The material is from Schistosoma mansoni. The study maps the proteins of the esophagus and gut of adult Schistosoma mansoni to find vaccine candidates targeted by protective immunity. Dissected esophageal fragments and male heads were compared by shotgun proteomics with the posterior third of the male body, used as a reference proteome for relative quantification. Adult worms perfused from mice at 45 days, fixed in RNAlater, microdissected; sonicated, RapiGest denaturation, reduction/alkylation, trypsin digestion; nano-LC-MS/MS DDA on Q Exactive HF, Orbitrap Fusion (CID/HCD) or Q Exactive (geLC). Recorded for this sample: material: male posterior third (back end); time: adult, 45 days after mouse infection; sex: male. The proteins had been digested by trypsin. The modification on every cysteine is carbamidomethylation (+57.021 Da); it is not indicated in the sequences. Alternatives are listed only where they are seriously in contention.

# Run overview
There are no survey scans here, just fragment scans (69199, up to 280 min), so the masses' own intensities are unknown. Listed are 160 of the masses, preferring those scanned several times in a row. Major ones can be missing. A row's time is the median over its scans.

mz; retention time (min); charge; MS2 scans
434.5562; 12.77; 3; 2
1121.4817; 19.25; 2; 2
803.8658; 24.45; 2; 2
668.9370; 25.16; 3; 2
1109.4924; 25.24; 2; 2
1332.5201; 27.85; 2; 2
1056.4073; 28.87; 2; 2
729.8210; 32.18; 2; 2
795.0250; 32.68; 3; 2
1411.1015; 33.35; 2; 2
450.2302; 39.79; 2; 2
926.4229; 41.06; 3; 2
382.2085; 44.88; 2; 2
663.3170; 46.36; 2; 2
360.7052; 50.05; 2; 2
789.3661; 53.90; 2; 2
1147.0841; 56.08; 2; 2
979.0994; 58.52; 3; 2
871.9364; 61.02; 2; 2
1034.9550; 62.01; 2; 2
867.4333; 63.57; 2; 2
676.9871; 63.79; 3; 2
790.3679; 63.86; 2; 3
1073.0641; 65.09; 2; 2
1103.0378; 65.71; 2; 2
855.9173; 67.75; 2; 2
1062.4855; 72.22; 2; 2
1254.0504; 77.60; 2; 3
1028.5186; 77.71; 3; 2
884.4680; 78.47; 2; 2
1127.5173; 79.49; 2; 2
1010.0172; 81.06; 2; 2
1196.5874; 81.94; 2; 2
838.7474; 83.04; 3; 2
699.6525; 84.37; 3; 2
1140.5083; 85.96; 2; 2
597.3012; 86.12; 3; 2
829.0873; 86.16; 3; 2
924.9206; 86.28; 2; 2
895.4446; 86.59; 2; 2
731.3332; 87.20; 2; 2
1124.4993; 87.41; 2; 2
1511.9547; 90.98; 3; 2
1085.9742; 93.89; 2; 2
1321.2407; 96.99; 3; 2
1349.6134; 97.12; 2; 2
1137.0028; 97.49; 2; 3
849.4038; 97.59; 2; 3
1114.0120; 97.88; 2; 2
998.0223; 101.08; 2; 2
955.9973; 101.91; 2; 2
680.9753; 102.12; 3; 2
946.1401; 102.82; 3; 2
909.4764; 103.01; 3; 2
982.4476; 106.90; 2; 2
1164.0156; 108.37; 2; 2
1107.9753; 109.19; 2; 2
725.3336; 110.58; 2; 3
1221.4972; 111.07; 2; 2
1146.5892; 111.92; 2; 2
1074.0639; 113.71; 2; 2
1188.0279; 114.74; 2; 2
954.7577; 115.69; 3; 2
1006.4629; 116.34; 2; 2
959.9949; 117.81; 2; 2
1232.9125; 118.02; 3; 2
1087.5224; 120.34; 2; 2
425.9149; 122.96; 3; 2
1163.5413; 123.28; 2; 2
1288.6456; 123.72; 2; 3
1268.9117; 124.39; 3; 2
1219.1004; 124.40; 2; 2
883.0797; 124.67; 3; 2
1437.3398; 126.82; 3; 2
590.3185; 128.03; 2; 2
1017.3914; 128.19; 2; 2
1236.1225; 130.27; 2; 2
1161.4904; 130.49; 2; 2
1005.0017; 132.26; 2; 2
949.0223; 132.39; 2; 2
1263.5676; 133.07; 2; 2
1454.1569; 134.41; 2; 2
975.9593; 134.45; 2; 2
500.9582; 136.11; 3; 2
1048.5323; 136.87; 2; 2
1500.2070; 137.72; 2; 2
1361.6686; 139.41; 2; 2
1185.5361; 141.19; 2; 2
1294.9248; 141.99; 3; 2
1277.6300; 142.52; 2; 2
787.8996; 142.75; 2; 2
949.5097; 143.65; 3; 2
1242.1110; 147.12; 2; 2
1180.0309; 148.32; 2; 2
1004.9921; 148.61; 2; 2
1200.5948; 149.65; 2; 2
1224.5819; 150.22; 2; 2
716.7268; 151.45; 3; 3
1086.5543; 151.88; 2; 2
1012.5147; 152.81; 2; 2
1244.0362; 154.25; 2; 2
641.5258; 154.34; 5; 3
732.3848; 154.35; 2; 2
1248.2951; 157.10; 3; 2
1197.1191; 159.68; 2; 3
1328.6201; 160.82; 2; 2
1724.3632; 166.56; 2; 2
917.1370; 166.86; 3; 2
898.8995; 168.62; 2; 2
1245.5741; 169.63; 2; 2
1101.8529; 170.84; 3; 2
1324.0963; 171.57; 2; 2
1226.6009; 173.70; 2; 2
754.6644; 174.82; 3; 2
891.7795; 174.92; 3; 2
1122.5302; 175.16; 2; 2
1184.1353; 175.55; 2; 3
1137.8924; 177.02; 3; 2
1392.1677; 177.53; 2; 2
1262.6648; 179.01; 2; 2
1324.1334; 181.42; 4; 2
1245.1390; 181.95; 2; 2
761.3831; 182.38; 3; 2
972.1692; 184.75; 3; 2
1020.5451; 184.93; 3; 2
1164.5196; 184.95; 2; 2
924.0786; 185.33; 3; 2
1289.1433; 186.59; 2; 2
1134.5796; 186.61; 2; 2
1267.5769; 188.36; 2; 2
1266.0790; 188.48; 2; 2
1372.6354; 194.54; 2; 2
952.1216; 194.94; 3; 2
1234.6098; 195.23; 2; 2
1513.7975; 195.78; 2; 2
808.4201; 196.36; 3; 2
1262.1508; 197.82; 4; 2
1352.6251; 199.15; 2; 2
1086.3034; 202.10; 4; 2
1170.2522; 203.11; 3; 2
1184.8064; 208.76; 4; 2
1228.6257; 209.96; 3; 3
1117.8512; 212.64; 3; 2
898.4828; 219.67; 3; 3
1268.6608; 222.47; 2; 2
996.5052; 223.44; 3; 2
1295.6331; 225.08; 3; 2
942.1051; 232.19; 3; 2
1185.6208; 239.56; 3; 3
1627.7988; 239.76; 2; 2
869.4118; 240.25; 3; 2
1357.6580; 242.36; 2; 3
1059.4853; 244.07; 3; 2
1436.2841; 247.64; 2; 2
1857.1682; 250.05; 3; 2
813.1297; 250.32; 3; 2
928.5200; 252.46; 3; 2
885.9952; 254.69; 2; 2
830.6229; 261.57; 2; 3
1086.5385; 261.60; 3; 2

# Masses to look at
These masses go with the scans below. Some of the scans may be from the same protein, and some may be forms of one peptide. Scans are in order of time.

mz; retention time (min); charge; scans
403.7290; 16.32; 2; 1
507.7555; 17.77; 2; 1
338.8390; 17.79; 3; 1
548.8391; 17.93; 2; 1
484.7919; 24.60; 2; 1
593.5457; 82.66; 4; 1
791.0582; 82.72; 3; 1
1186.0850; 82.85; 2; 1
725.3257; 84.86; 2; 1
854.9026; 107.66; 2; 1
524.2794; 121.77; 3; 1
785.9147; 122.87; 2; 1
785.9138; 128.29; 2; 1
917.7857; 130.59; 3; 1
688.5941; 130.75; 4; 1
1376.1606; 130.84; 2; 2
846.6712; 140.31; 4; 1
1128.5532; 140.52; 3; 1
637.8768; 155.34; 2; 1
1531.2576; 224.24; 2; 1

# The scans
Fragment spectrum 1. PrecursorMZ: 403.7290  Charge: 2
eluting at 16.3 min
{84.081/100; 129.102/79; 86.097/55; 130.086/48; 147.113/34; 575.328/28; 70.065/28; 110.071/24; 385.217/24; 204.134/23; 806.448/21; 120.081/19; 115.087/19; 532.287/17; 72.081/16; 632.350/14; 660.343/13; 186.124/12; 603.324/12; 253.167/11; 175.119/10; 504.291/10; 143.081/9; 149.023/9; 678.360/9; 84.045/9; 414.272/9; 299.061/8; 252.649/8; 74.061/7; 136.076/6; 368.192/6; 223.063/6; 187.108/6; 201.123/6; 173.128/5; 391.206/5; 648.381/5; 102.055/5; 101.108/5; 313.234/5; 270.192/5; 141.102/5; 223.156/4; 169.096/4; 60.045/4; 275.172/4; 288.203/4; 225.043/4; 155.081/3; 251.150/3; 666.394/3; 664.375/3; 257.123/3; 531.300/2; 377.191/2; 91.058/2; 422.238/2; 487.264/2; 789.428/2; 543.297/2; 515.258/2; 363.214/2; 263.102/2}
Peptide call: LRDFAGK - 0.99
Protein: Thioredoxin peroxidase (G4LXH7)
Fragment matches: 147.113 is y1 | 204.134 is y2 | 275.172 is y3 | 422.238 is y4 | 270.192 is b2 | 385.217 is b3 | 532.287 is b4 | 603.324 is b5 | 660.343 is b6 | 129.102 is y1-H2O | 130.086 is y1-NH3 | 186.124 is y2-H2O | 187.108 is y2-NH3 | 253.167 is b2-NH3 | 368.192 is b3-NH3 | 515.258 is b4-NH3 | 504.291 is a4 | 575.328 is a5 | 632.350 is a6 | 806.448 is prec | 84.081 is Imm-K-NH3 | 86.097 is Imm-L/I | 101.108 is Imm-K | 120.081 is Imm-F

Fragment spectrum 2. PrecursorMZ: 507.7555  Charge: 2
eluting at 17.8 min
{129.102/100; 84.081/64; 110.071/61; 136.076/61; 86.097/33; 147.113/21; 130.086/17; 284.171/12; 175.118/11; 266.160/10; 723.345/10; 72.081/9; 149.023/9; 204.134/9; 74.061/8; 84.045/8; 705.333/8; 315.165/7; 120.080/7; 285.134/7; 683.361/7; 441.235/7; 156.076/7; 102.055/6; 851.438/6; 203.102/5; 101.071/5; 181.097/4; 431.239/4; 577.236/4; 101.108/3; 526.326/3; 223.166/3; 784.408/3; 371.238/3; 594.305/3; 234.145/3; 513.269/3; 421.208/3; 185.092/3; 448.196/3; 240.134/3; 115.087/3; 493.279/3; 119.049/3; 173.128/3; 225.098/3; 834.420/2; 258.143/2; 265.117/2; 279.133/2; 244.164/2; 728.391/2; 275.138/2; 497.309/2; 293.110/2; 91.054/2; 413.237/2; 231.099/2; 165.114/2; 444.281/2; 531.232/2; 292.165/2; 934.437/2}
Peptide call: YKEYFHK - 0.99
Protein: Thioredoxin peroxidase (G4LXH7)
Fragment matches: 147.113 is y1 | 284.171 is y2 | 431.239 is y3 | 594.305 is y4 | 723.345 is y5 | 851.438 is y6 | 292.165 is b2 | 421.208 is b3 | 129.102 is y1-H2O | 130.086 is y1-NH3 | 266.160 is y2-H2O | 705.333 is y5-H2O | 834.420 is y6-NH3 | 275.138 is b2-NH3 | 448.196 is int YFH | 577.236 is int EYFH | 84.045 is Imm-E-H2O | 84.081 is Imm-K-NH3 | 101.108 is Imm-K | 102.055 is Imm-E | 110.071 is Imm-H | 120.080 is Imm-F | 136.076 is Imm-Y

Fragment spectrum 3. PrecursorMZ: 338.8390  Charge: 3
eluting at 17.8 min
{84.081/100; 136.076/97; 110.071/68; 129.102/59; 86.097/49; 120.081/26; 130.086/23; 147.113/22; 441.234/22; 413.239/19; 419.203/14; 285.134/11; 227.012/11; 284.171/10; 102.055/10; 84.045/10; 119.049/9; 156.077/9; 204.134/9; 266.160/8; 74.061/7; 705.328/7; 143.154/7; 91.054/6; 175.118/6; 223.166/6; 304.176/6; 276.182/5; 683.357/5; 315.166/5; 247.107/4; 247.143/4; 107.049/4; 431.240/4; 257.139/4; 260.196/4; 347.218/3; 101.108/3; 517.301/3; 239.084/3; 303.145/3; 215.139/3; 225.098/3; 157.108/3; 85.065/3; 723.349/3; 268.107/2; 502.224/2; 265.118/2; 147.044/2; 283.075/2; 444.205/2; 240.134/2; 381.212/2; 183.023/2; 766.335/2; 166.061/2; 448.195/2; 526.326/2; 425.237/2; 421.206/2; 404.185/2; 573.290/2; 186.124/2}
Same neutral mass as scan 2, at another charge and at about the same time. Shared peaks include scan 2's b3, y1, y2, y3 and y5.
Peptide call: YKEYFHK - 0.95
Protein: Thioredoxin peroxidase (G4LXH7)
Fragment matches: 147.113 is y1 | 74.061 is y1++ | 284.171 is y2 | 431.240 is y3 | 723.349 is y5 | 421.206 is b3 | 129.102 is y1-H2O | 130.086 is y1-NH3 | 266.160 is y2-H2O | 705.328 is y5-H2O | 404.185 is b3-NH3 | 448.195 is int YFH | 84.045 is Imm-E-H2O | 84.081 is Imm-K-NH3 | 101.108 is Imm-K | 102.055 is Imm-E | 110.071 is Imm-H | 120.081 is Imm-F | 136.076 is Imm-Y

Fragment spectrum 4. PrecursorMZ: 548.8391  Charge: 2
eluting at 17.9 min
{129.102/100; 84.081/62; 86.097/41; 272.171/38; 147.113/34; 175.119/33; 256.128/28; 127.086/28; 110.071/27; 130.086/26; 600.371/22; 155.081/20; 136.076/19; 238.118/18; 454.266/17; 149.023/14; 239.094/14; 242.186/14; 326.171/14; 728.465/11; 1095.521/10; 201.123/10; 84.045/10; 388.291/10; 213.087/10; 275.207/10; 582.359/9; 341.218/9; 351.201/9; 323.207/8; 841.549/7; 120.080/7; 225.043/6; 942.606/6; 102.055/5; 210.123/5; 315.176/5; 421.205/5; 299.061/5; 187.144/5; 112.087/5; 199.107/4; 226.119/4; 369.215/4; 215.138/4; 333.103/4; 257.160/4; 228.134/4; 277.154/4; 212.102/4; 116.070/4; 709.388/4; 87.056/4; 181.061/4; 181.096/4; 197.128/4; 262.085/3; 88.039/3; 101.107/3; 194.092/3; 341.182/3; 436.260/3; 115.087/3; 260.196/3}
Peptide call: GPTIKPDLKK - 0.99
Protein: Thioredoxin peroxidase (G4LXH7)
Fragment matches: 147.113 is y1 | 275.207 is y2 | 388.291 is y3 | 600.371 is y5 | 728.465 is y6 | 841.549 is y7 | 155.081 is b2 | 256.128 is b3 | 369.215 is b4 | 709.388 is b7 | 129.102 is y1-H2O | 130.086 is y1-NH3 | 582.359 is y5-H2O | 238.118 is b3-H2O | 351.201 is b4-H2O | 127.086 is a2 | 228.134 is a3 | 341.218 is a4 | 326.171 is int PDL | 341.182 is int KPD | 454.266 is int IKPD | 84.081 is Imm-K-NH3 | 86.097 is Imm-L/I | 88.039 is Imm-D | 101.107 is Imm-K

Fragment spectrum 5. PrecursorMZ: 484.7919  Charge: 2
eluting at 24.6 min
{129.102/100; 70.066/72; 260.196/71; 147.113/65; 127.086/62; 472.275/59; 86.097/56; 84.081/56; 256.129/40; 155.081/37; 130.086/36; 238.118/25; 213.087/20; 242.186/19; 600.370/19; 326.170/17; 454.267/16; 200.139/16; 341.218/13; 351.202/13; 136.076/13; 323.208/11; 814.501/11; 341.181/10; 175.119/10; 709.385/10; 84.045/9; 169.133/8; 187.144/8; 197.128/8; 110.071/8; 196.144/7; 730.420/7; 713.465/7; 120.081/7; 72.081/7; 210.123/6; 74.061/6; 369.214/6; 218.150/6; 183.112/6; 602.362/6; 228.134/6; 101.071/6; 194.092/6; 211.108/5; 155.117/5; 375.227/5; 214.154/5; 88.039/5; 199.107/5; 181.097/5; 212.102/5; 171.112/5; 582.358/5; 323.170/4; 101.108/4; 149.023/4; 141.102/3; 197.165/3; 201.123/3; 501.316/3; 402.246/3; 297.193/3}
Relative to scan 4, this peptide measures about 128.09 Da lighter. Shared peaks include that scan's b2, b3, b4, b7 and y1. Shifted by that mass: that scan's y3 to 260.196 (y2 here), y5 to 472.275 (y4 here), y6 to 600.370 (y5 here).
Peptide call: GPTIKPDLK - 0.99
Protein: Thioredoxin peroxidase (G4LXH7)
Fragment matches: 147.113 is y1 | 260.196 is y2 | 375.227 is y3 | 472.275 is y4 | 600.370 is y5 | 814.501 is y7 | 155.081 is b2 | 256.129 is b3 | 369.214 is b4 | 709.385 is b7 | 129.102 is y1-H2O | 130.086 is y1-NH3 | 242.186 is y2-H2O | 454.267 is y4-H2O | 582.358 is y5-H2O | 238.118 is b3-H2O | 351.202 is b4-H2O | 127.086 is a2 | 228.134 is a3 | 341.218 is a4 | 171.112 is int PT-CO | 181.097 is int PT-H2O | 199.107 is int PT | 213.087 is int PD | 326.170 is int PDL | 341.181 is int KPD | 70.066 is Imm-P | 74.061 is Imm-T | 84.081 is Imm-K-NH3 | 86.097 is Imm-L/I | 88.039 is Imm-D | 101.108 is Imm-K

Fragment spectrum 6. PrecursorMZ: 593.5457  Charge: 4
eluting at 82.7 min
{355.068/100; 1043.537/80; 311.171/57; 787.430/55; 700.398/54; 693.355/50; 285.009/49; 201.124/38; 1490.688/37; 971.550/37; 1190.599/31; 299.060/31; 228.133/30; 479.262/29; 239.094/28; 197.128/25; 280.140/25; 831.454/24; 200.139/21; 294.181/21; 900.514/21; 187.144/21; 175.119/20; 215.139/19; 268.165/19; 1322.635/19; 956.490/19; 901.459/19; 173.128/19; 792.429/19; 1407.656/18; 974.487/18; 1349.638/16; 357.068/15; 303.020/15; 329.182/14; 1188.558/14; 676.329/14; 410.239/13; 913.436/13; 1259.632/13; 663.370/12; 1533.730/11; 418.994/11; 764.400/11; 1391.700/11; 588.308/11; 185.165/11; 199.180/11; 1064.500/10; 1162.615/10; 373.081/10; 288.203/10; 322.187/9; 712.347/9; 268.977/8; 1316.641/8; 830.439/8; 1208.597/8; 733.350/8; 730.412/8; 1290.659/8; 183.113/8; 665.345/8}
Peptide call: AAHVQRPAPDFCGTAVVDGQFK - 0.90
Protein: Thioredoxin peroxidase (G4LXH7)
Fragment matches: 294.181 is y2 | 479.262 is y4 | 693.355 is y6 | 792.429 is y7 | 280.140 is b3 | 663.370 is b6 | 831.454 is b8 | 1043.537 is b10 | 1190.599 is b11 | 1407.656 is b13 | 676.329 is y6-NH3 | 1490.688 is b14-H2O | 1162.615 is a11 | 329.182 is int GTAV

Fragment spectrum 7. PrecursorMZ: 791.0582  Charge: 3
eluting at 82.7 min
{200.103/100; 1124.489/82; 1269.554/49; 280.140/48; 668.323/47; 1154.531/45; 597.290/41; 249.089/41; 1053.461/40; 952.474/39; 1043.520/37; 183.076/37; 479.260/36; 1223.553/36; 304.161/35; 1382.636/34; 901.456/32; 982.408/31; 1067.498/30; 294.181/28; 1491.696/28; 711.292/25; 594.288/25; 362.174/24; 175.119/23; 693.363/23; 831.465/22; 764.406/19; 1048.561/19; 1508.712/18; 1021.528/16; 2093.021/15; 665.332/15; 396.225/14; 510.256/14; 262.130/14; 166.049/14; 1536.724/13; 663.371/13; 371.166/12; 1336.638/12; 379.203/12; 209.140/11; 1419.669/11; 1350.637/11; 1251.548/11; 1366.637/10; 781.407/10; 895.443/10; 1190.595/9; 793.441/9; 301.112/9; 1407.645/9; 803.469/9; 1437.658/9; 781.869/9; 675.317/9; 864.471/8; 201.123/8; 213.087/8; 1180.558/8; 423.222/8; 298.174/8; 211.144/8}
The same neutral mass as scan 6, at another charge and at about the same time. Recurring here: scan 6's b6, b8, b10, b11, b13, y2, y4 and y6.
Peptide call: AAHVQRPAPDFCGTAVVDGQFK - 0.99
Protein: Thioredoxin peroxidase (G4LXH7)
Fragment matches: 294.181 is y2 | 479.260 is y4 | 594.288 is y5 | 693.363 is y6 | 1021.528 is y10 | 280.140 is b3 | 379.203 is b4 | 663.371 is b6 | 831.465 is b8 | 1043.520 is b10 | 1190.595 is b11 | 1350.637 is b12 | 1407.645 is b13 | 1508.712 is b14 | 423.222 is y8-H2O++ | 262.130 is b3-H2O | 1491.696 is b14-NH3 | 781.869 is b15-NH3++ | 301.112 is int DGQ

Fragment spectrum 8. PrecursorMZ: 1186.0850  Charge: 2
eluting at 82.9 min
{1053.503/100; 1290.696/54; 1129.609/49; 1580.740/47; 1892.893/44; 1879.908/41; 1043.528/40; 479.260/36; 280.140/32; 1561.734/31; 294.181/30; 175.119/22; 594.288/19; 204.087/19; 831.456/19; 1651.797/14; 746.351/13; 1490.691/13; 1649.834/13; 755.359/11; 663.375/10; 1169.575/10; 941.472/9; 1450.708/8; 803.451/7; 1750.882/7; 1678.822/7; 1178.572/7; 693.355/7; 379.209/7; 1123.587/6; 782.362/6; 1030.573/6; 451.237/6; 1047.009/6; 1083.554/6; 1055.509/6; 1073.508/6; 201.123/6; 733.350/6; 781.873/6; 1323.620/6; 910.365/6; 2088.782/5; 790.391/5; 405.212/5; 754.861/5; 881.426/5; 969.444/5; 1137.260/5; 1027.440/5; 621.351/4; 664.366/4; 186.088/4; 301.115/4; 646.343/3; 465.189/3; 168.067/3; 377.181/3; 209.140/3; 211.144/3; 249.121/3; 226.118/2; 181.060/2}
Same neutral mass as scan 6, in a different charge state and at about the same time. Recurring here: that scan's b3, b6, b8, b10, y2, y4 and y6.
Peptide call: AAHVQRPAPDFCGTAVVDGQFK - 0.99
Protein: Thioredoxin peroxidase (G4LXH7)
Fragment matches: 294.181 is y2 | 479.260 is y4 | 594.288 is y5 | 693.355 is y6 | 280.140 is b3 | 379.209 is b4 | 663.375 is b6 | 831.456 is b8 | 1043.528 is b10 | 754.861 is b14++ | 1678.822 is b16 | 1892.893 is b18 | 405.212 is y3-NH3 | 646.343 is b6-NH3 | 1490.691 is b14-H2O | 746.351 is b14-NH3++ | 1561.734 is b15-H2O | 301.115 is int DGQ

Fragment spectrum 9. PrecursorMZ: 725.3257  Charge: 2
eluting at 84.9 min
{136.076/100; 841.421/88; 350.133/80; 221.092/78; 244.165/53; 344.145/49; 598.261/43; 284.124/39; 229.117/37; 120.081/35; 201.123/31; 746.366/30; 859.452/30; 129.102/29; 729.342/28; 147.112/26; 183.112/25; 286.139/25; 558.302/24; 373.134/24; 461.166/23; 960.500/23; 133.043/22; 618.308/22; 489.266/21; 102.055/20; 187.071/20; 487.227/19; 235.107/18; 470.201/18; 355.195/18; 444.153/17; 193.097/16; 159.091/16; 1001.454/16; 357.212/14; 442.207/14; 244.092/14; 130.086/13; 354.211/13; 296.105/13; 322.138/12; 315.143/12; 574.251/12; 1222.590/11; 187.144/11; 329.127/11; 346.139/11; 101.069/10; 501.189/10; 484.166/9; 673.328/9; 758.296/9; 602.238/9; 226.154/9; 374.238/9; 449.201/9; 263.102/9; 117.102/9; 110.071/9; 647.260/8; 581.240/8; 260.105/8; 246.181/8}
Peptide call: YGEVCPADWQPK - 0.99
Protein: Thioredoxin peroxidase (G4LXH7)
Fragment matches: 147.112 is y1 | 244.165 is y2 | 558.302 is y4 | 673.328 is y5 | 841.421 is y7 | 1001.454 is y8 | 221.092 is b2 | 350.133 is b3 | 449.201 is b4 | 129.102 is y1-H2O | 130.086 is y1-NH3 | 226.154 is y2-H2O | 354.211 is y3-H2O | 355.195 is y3-NH3 | 193.097 is a2 | 322.138 is a3 | 284.124 is int PAD | 286.139 is int GEV | 329.127 is int CPA | 444.153 is int CPAD | 470.201 is int PADW | 598.261 is int PADWQ | 102.055 is Imm-E | 133.043 is Imm-C(cam) | 136.076 is Imm-Y | 159.091 is Imm-W

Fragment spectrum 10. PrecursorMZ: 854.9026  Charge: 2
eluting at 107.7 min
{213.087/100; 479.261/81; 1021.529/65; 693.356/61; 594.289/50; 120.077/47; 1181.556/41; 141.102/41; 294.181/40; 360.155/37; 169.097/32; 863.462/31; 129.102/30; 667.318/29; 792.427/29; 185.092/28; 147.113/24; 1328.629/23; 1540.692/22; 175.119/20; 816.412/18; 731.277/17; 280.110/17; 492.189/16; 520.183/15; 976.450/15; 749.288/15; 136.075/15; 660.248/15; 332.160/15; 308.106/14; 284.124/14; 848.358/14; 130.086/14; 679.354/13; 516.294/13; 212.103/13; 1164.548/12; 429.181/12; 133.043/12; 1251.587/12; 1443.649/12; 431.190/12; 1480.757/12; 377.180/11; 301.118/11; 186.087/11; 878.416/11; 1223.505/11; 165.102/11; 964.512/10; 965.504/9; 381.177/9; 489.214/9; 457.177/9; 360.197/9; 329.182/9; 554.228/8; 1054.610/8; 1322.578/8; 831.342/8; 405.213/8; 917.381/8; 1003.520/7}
Compared with scan 7, this peptide measures about 662.36 Da lighter. Shared peaks include that scan's y2, y4, y5, y6 and y10. Shifted by that mass: scan 7's b8 to 169.097 (b2 here).
Peptide call: PAPDFCGTAVVDGQFK - 0.99
Protein: Thioredoxin peroxidase (G4LXH7)
Fragment matches: 147.113 is y1 | 294.181 is y2 | 479.261 is y4 | 594.289 is y5 | 693.356 is y6 | 792.427 is y7 | 863.462 is y8 | 964.512 is y9 | 1021.529 is y10 | 1181.556 is y11 | 1328.629 is y12 | 1443.649 is y13 | 169.097 is b2 | 381.177 is b4 | 917.381 is b9 | 129.102 is y1-H2O | 130.086 is y1-NH3 | 405.213 is y3-NH3 | 1003.520 is y10-H2O | 141.102 is a2 | 185.092 is int PD-CO | 186.087 is int GQ | 213.087 is int PD | 280.110 is int FC-CO | 284.124 is int APD | 308.106 is int FC | 329.182 is int GTAV | 360.155 is int PDF | 431.190 is int APDF | 520.183 is int PDFC | 133.043 is Imm-C(cam)

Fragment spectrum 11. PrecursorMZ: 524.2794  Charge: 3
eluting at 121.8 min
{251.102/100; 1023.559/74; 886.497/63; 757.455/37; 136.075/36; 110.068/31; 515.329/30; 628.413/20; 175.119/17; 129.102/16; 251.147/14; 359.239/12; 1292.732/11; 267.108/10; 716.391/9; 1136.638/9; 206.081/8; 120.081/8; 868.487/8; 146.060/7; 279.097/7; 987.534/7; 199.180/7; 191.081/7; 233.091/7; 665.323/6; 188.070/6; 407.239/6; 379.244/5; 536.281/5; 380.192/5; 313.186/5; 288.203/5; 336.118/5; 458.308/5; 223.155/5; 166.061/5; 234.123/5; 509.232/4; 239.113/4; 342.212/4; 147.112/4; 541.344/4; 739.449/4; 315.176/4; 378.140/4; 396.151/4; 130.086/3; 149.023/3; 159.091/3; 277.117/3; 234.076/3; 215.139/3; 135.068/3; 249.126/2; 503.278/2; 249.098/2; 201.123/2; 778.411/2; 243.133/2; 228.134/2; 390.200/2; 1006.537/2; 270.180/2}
Peptide call: DYGVLHEELGVALR - 0.99
Protein: Thioredoxin peroxidase (G4LXH7)
Fragment matches: 175.119 is y1 | 288.203 is y2 | 359.239 is y3 | 458.308 is y4 | 515.329 is y5 | 628.413 is y6 | 757.455 is y7 | 886.497 is y8 | 1023.559 is y9 | 1136.638 is y10 | 1292.732 is y12 | 279.097 is b2 | 336.118 is b3 | 342.212 is y3-NH3 | 739.449 is y7-H2O | 868.487 is y8-H2O | 1006.537 is y9-NH3 | 503.278 is y9-H2O++ | 251.102 is a2 | 215.139 is int EL-CO | 228.134 is int GVA | 239.113 is int HE-CO | 243.133 is int EL | 249.098 is int HE-H2O | 267.108 is int HE | 270.180 is int GVL | 378.140 is int HEE-H2O | 380.192 is int LHE | 396.151 is int HEE | 407.239 is int GVLH | 509.232 is int LHEE | 136.075 is Imm-Y

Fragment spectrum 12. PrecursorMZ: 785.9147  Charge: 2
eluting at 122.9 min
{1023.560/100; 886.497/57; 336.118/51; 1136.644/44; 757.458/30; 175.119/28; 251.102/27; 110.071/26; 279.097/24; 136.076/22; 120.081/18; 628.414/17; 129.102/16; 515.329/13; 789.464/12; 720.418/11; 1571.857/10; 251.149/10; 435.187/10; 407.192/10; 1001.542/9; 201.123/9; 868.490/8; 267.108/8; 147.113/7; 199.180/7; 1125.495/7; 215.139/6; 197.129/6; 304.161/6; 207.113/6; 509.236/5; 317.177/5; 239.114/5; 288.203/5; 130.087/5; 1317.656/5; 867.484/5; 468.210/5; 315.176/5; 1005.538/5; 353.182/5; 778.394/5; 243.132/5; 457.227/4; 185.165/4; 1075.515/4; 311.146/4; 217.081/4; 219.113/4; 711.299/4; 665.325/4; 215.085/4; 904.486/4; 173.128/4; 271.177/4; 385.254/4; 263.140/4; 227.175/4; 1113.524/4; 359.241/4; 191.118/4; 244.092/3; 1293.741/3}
Same neutral mass as scan 11, at another charge. The peaks in common include that scan's y2, y3, y5, y6, y7, y8, y9 and y10.
Peptide call: DYGVLHEELGVALR - 0.99
Protein: Thioredoxin peroxidase (G4LXH7)
Fragment matches: 175.119 is y1 | 288.203 is y2 | 359.241 is y3 | 515.329 is y5 | 628.414 is y6 | 757.458 is y7 | 886.497 is y8 | 1023.560 is y9 | 1136.644 is y10 | 279.097 is b2 | 336.118 is b3 | 435.187 is b4 | 1113.524 is b10 | 271.177 is y2-NH3 | 868.490 is y8-H2O | 1005.538 is y9-H2O | 251.102 is a2 | 407.192 is a4 | 215.139 is int EL-CO | 239.114 is int HE-CO | 243.132 is int EL | 251.149 is int LH | 267.108 is int HE | 509.236 is int LHEE | 110.071 is Imm-H | 136.076 is Imm-Y

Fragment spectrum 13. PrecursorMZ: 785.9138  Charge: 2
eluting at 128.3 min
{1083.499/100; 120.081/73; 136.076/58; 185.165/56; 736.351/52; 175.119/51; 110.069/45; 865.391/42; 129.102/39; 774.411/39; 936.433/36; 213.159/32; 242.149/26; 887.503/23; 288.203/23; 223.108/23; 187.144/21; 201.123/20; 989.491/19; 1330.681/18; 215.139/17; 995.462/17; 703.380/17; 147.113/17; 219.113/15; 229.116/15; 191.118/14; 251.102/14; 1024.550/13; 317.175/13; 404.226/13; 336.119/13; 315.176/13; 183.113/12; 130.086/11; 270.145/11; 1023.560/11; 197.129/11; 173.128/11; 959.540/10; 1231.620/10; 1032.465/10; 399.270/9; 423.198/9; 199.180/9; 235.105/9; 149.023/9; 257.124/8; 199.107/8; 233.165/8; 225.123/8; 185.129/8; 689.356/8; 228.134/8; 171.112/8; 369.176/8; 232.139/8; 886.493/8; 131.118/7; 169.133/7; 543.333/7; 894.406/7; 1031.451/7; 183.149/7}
The same precursor as scan 12, but 5 min later. The peaks in common include that scan's b3, y1, y2, y8 and y9.
Peptide call: DYGVLHEELGVALR - 0.90
Protein: Thioredoxin peroxidase (G4LXH7)
Fragment matches: 175.119 is y1 | 288.203 is y2 | 886.493 is y8 | 1023.560 is y9 | 336.119 is b3 | 251.102 is a2 | 110.069 is Imm-H | 136.076 is Imm-Y

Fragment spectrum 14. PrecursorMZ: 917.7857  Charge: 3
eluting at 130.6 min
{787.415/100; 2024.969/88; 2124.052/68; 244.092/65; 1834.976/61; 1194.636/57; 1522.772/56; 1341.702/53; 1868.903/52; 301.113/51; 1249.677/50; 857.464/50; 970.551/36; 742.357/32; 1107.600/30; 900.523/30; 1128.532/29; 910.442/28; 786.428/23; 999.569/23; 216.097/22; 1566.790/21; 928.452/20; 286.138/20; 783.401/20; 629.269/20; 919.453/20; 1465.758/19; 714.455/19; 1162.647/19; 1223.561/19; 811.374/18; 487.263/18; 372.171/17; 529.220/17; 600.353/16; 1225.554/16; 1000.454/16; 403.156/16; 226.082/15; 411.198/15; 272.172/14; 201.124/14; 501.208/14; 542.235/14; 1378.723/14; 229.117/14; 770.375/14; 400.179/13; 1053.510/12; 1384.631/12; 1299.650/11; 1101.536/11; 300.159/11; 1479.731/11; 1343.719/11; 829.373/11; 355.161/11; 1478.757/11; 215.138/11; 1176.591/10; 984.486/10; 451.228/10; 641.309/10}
Peptide call: NEGVEVVGVSTDSHFSHLAWINTPR - 0.99
Protein: Thioredoxin peroxidase (G4LXH7)
Fragment matches: 272.172 is y2 | 487.263 is y4 | 600.353 is y5 | 786.428 is y6 | 857.464 is y7 | 970.551 is y8 | 1107.600 is y9 | 1194.636 is y10 | 1341.702 is y11 | 1478.757 is y12 | 783.401 is y13++ | 1868.903 is y16 | 984.486 is y17++ | 2024.969 is y18 | 2124.052 is y19 | 1176.591 is y21++ | 244.092 is b2 | 301.113 is b3 | 400.179 is b4 | 529.220 is b5 | 226.082 is b2-H2O | 1053.510 is b11-H2O | 216.097 is a2 | 201.124 is int VE-CO | 229.117 is int VE | 286.138 is int EGV

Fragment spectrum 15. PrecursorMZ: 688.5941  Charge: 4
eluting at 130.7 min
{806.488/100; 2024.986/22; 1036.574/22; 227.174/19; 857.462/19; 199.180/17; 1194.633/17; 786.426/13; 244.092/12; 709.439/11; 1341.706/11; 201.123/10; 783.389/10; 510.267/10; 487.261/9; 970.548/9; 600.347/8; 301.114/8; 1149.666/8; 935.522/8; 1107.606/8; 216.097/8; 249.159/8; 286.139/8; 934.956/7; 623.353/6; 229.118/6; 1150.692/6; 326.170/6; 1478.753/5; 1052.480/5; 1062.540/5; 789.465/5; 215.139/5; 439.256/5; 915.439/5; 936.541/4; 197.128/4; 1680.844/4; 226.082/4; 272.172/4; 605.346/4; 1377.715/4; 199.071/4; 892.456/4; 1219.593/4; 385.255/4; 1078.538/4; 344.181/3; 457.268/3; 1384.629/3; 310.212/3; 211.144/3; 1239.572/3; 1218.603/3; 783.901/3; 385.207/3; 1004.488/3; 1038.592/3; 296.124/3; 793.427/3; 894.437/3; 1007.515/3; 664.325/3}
Same neutral mass as scan 14, in a different charge state and at about the same time. Recurring here: scan 14's y6, y7, y8, y9, y10, y11, y12 and y18.
Peptide call: NEGVEVVGVSTDSHFSHLAWINTPR - 0.99
Protein: Thioredoxin peroxidase (G4LXH7)
Fragment matches: 272.172 is y2 | 487.261 is y4 | 600.347 is y5 | 786.426 is y6 | 857.462 is y7 | 970.548 is y8 | 1107.606 is y9 | 1194.633 is y10 | 1341.706 is y11 | 1478.753 is y12 | 934.956 is y16++ | 2024.986 is y18 | 1062.540 is y19++ | 244.092 is b2 | 301.114 is b3 | 385.207 is y6-NH3++ | 1004.488 is y18-NH3++ | 226.082 is b2-H2O | 216.097 is a2 | 286.139 is int EGV
Another precursor seems to contribute: ILLTEPPLNPLR (2+), giving 227.174 is b2 | 385.255 is y3 | 709.439 is y6 | 806.488 is y7 | 1036.574 is y9 | 1149.666 is y10

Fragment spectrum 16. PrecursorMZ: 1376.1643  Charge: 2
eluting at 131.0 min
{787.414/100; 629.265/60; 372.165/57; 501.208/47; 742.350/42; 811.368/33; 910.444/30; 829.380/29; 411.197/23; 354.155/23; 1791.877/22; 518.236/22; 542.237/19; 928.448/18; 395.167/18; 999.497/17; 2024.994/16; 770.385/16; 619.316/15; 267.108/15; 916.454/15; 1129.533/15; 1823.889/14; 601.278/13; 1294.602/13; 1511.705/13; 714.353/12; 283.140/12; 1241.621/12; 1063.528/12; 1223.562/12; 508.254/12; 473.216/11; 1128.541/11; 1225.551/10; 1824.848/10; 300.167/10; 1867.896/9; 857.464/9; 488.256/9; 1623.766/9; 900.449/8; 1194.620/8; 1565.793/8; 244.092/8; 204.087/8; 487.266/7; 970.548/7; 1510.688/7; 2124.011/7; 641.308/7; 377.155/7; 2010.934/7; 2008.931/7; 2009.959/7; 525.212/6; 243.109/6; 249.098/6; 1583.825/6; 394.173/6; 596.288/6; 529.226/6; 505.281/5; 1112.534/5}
The same neutral mass as scan 14, at another charge and at about the same time. Recurring here: scan 14's b2, b5, y4, y7, y8 and y18.
Peptide call: NEGVEVVGVSTDSHFSHLAWINTPR - 0.90
Protein: Thioredoxin peroxidase (G4LXH7)
Fragment matches: 487.266 is y4 | 857.464 is y7 | 970.548 is y8 | 1565.793 is y13 | 2024.994 is y18 | 244.092 is b2 | 529.226 is b5

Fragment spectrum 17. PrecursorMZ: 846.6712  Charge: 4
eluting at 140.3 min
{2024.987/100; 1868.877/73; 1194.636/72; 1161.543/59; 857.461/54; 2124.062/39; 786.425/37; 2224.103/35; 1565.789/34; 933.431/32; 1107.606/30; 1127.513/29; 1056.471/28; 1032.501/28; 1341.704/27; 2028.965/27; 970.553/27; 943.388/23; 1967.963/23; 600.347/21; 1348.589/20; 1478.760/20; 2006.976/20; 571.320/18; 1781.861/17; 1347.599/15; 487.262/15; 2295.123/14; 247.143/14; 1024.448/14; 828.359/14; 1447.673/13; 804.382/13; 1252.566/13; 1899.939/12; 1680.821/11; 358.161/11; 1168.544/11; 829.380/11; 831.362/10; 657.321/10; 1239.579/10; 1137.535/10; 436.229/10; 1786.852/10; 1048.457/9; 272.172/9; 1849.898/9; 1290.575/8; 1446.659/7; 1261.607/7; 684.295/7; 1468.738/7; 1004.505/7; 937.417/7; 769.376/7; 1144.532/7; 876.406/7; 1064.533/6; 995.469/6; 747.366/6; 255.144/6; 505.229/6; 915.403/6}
Compared with scan 15, the neutral mass is about 632.31 Da heavier. Shared peaks include scan 15's y6, y7, y8, y9, y10, y11, y12 and y18. Moved by the same mass: that scan's b2 to 876.406 (b7 here), b3 to 933.431 (b8 here).
Peptide call: IDEFKNEGVEVVGVSTDSHFSHLAWINTPR - 0.99
Protein: Thioredoxin peroxidase (G4LXH7)
Fragment matches: 272.172 is y2 | 487.262 is y4 | 600.347 is y5 | 786.425 is y6 | 857.461 is y7 | 970.553 is y8 | 1107.606 is y9 | 1194.636 is y10 | 1341.704 is y11 | 1478.760 is y12 | 1565.789 is y13 | 1680.821 is y14 | 1781.861 is y15 | 1967.963 is y17 | 2024.987 is y18 | 2124.062 is y19 | 358.161 is b3 | 505.229 is b4 | 747.366 is b6 | 876.406 is b7 | 933.431 is b8 | 1032.501 is b9 | 1161.543 is b10 | 255.144 is y2-NH3 | 2006.976 is y18-H2O | 1004.505 is a9

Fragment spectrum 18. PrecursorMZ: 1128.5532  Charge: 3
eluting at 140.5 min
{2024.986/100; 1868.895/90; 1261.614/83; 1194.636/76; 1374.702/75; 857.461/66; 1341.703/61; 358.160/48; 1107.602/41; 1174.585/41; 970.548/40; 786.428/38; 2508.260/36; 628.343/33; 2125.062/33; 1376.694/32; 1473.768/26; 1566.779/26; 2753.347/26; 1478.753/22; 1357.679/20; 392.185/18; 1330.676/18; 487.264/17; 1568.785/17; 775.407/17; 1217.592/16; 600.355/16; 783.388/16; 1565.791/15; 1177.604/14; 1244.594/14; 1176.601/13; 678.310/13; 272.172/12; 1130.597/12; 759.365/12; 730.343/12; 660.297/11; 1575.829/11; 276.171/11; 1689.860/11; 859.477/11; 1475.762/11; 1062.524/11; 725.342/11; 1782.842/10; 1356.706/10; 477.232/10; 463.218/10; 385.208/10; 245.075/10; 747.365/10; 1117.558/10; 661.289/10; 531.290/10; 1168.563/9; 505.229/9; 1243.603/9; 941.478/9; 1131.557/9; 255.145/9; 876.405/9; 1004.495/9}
Same neutral mass as scan 17, in a different charge state and at about the same time. Recurring here: scan 17's y7, y8, y9, y10, y11, y12, y13 and y18.
Peptide call: IDEFKNEGVEVVGVSTDSHFSHLAWINTPR - 0.90
Protein: Thioredoxin peroxidase (G4LXH7)
Fragment matches: 272.172 is y2 | 487.264 is y4 | 600.355 is y5 | 786.428 is y6 | 857.461 is y7 | 970.548 is y8 | 1107.602 is y9 | 1194.636 is y10 | 1341.703 is y11 | 1478.753 is y12 | 1565.791 is y13 | 783.388 is y13++ | 1868.895 is y16 | 2024.986 is y18 | 1062.524 is y19++ | 1176.601 is y21++ | 2508.260 is y23 | 358.160 is b3 | 505.229 is b4 | 747.365 is b6 | 876.405 is b7 | 255.145 is y2-NH3 | 385.208 is y6-NH3++ | 1177.604 is y10-NH3 | 1004.495 is y18-NH3++ | 1217.592 is y22-NH3++ | 730.343 is b6-NH3 | 477.232 is a4 | 245.075 is int DE | 276.171 is int FK

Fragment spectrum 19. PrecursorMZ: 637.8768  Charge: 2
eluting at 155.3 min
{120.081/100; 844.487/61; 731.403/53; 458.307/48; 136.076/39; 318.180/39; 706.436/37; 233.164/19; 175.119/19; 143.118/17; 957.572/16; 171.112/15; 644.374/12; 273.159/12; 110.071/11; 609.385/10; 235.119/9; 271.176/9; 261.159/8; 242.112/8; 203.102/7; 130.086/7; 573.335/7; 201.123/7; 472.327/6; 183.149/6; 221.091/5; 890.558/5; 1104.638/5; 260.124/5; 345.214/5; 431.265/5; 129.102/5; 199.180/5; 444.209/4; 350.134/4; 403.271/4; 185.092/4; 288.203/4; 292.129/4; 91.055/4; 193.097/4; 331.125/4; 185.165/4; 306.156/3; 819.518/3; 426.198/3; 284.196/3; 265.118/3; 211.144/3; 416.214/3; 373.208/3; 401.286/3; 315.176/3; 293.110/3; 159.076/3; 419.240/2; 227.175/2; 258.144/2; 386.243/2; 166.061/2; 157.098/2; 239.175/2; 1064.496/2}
Peptide call: GLFIISADGIIR - 0.99
Protein: Thioredoxin peroxidase (G4LXH7)
Fragment matches: 175.119 is y1 | 288.203 is y2 | 401.286 is y3 | 458.307 is y4 | 573.335 is y5 | 644.374 is y6 | 731.403 is y7 | 844.487 is y8 | 957.572 is y9 | 1104.638 is y10 | 171.112 is b2 | 318.180 is b3 | 431.265 is b4 | 271.176 is y2-NH3 | 143.118 is a2 | 403.271 is a4 | 159.076 is int SA | 199.180 is int II-CO | 201.123 is int IS | 227.175 is int II | 233.164 is int LF-CO | 261.159 is int LF | 284.196 is int GII | 331.125 is int SADG | 120.081 is Imm-F

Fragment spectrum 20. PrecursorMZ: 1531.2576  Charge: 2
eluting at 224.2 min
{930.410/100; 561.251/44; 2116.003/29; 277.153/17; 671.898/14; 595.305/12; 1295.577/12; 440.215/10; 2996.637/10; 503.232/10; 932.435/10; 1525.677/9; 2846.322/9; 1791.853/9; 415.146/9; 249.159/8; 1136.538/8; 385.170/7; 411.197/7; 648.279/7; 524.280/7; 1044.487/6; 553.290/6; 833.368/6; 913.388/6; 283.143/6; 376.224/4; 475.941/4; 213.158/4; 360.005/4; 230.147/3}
Peptide call: YLVLFFYPLDFTFVCPTELTAFSDR - 0.60
Protein: Thioredoxin peroxidase (G4LXH7), if the peptide is right
Fragment matches: 1136.538 is y10 | 2116.003 is y18 | 277.153 is b2 | 376.224 is b3 | 1525.677 is y13-NH3 | 249.159 is a2

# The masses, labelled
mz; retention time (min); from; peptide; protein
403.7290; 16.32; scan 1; LRDFAGK; Thioredoxin peroxidase (G4LXH7)
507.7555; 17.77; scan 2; YKEYFHK; Thioredoxin peroxidase (G4LXH7)
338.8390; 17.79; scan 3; YKEYFHK; Thioredoxin peroxidase (G4LXH7)
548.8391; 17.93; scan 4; GPTIKPDLKK; Thioredoxin peroxidase (G4LXH7)
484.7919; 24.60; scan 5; GPTIKPDLK; Thioredoxin peroxidase (G4LXH7)
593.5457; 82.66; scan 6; AAHVQRPAPDFCGTAVVDGQFK; Thioredoxin peroxidase (G4LXH7)
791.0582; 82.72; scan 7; AAHVQRPAPDFCGTAVVDGQFK; Thioredoxin peroxidase (G4LXH7)
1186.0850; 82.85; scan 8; AAHVQRPAPDFCGTAVVDGQFK; Thioredoxin peroxidase (G4LXH7)
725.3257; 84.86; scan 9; YGEVCPADWQPK; Thioredoxin peroxidase (G4LXH7)
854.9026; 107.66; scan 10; PAPDFCGTAVVDGQFK; Thioredoxin peroxidase (G4LXH7)
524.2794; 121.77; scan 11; DYGVLHEELGVALR; Thioredoxin peroxidase (G4LXH7)
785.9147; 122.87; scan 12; DYGVLHEELGVALR; Thioredoxin peroxidase (G4LXH7)
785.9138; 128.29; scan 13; DYGVLHEELGVALR; Thioredoxin peroxidase (G4LXH7)
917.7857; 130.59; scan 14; NEGVEVVGVSTDSHFSHLAWINTPR; Thioredoxin peroxidase (G4LXH7)
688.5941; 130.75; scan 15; NEGVEVVGVSTDSHFSHLAWINTPR; Thioredoxin peroxidase (G4LXH7)
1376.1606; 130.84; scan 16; NEGVEVVGVSTDSHFSHLAWINTPR; Thioredoxin peroxidase (G4LXH7)
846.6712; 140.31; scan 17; IDEFKNEGVEVVGVSTDSHFSHLAWINTPR; Thioredoxin peroxidase (G4LXH7)
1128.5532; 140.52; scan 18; IDEFKNEGVEVVGVSTDSHFSHLAWINTPR; Thioredoxin peroxidase (G4LXH7)
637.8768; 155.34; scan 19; GLFIISADGIIR; Thioredoxin peroxidase (G4LXH7)
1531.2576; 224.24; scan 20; YLVLFFYPLDFTFVCPTELTAFSDR (uncertain); Thioredoxin peroxidase (G4LXH7), if the peptide is right

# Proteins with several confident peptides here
- Scans 1, 2, 3, 4, 5, 6, 7, 8, 9, 10, 11, 12, 13, 14, 15, 16, 17, 18 and 19: 11 peptides of Thioredoxin peroxidase (G4LXH7). These scans cover residues 26-47, 51-57, 83-112, 135-160 and 189-217 of its 219 residues. Scan 20 may belong here too.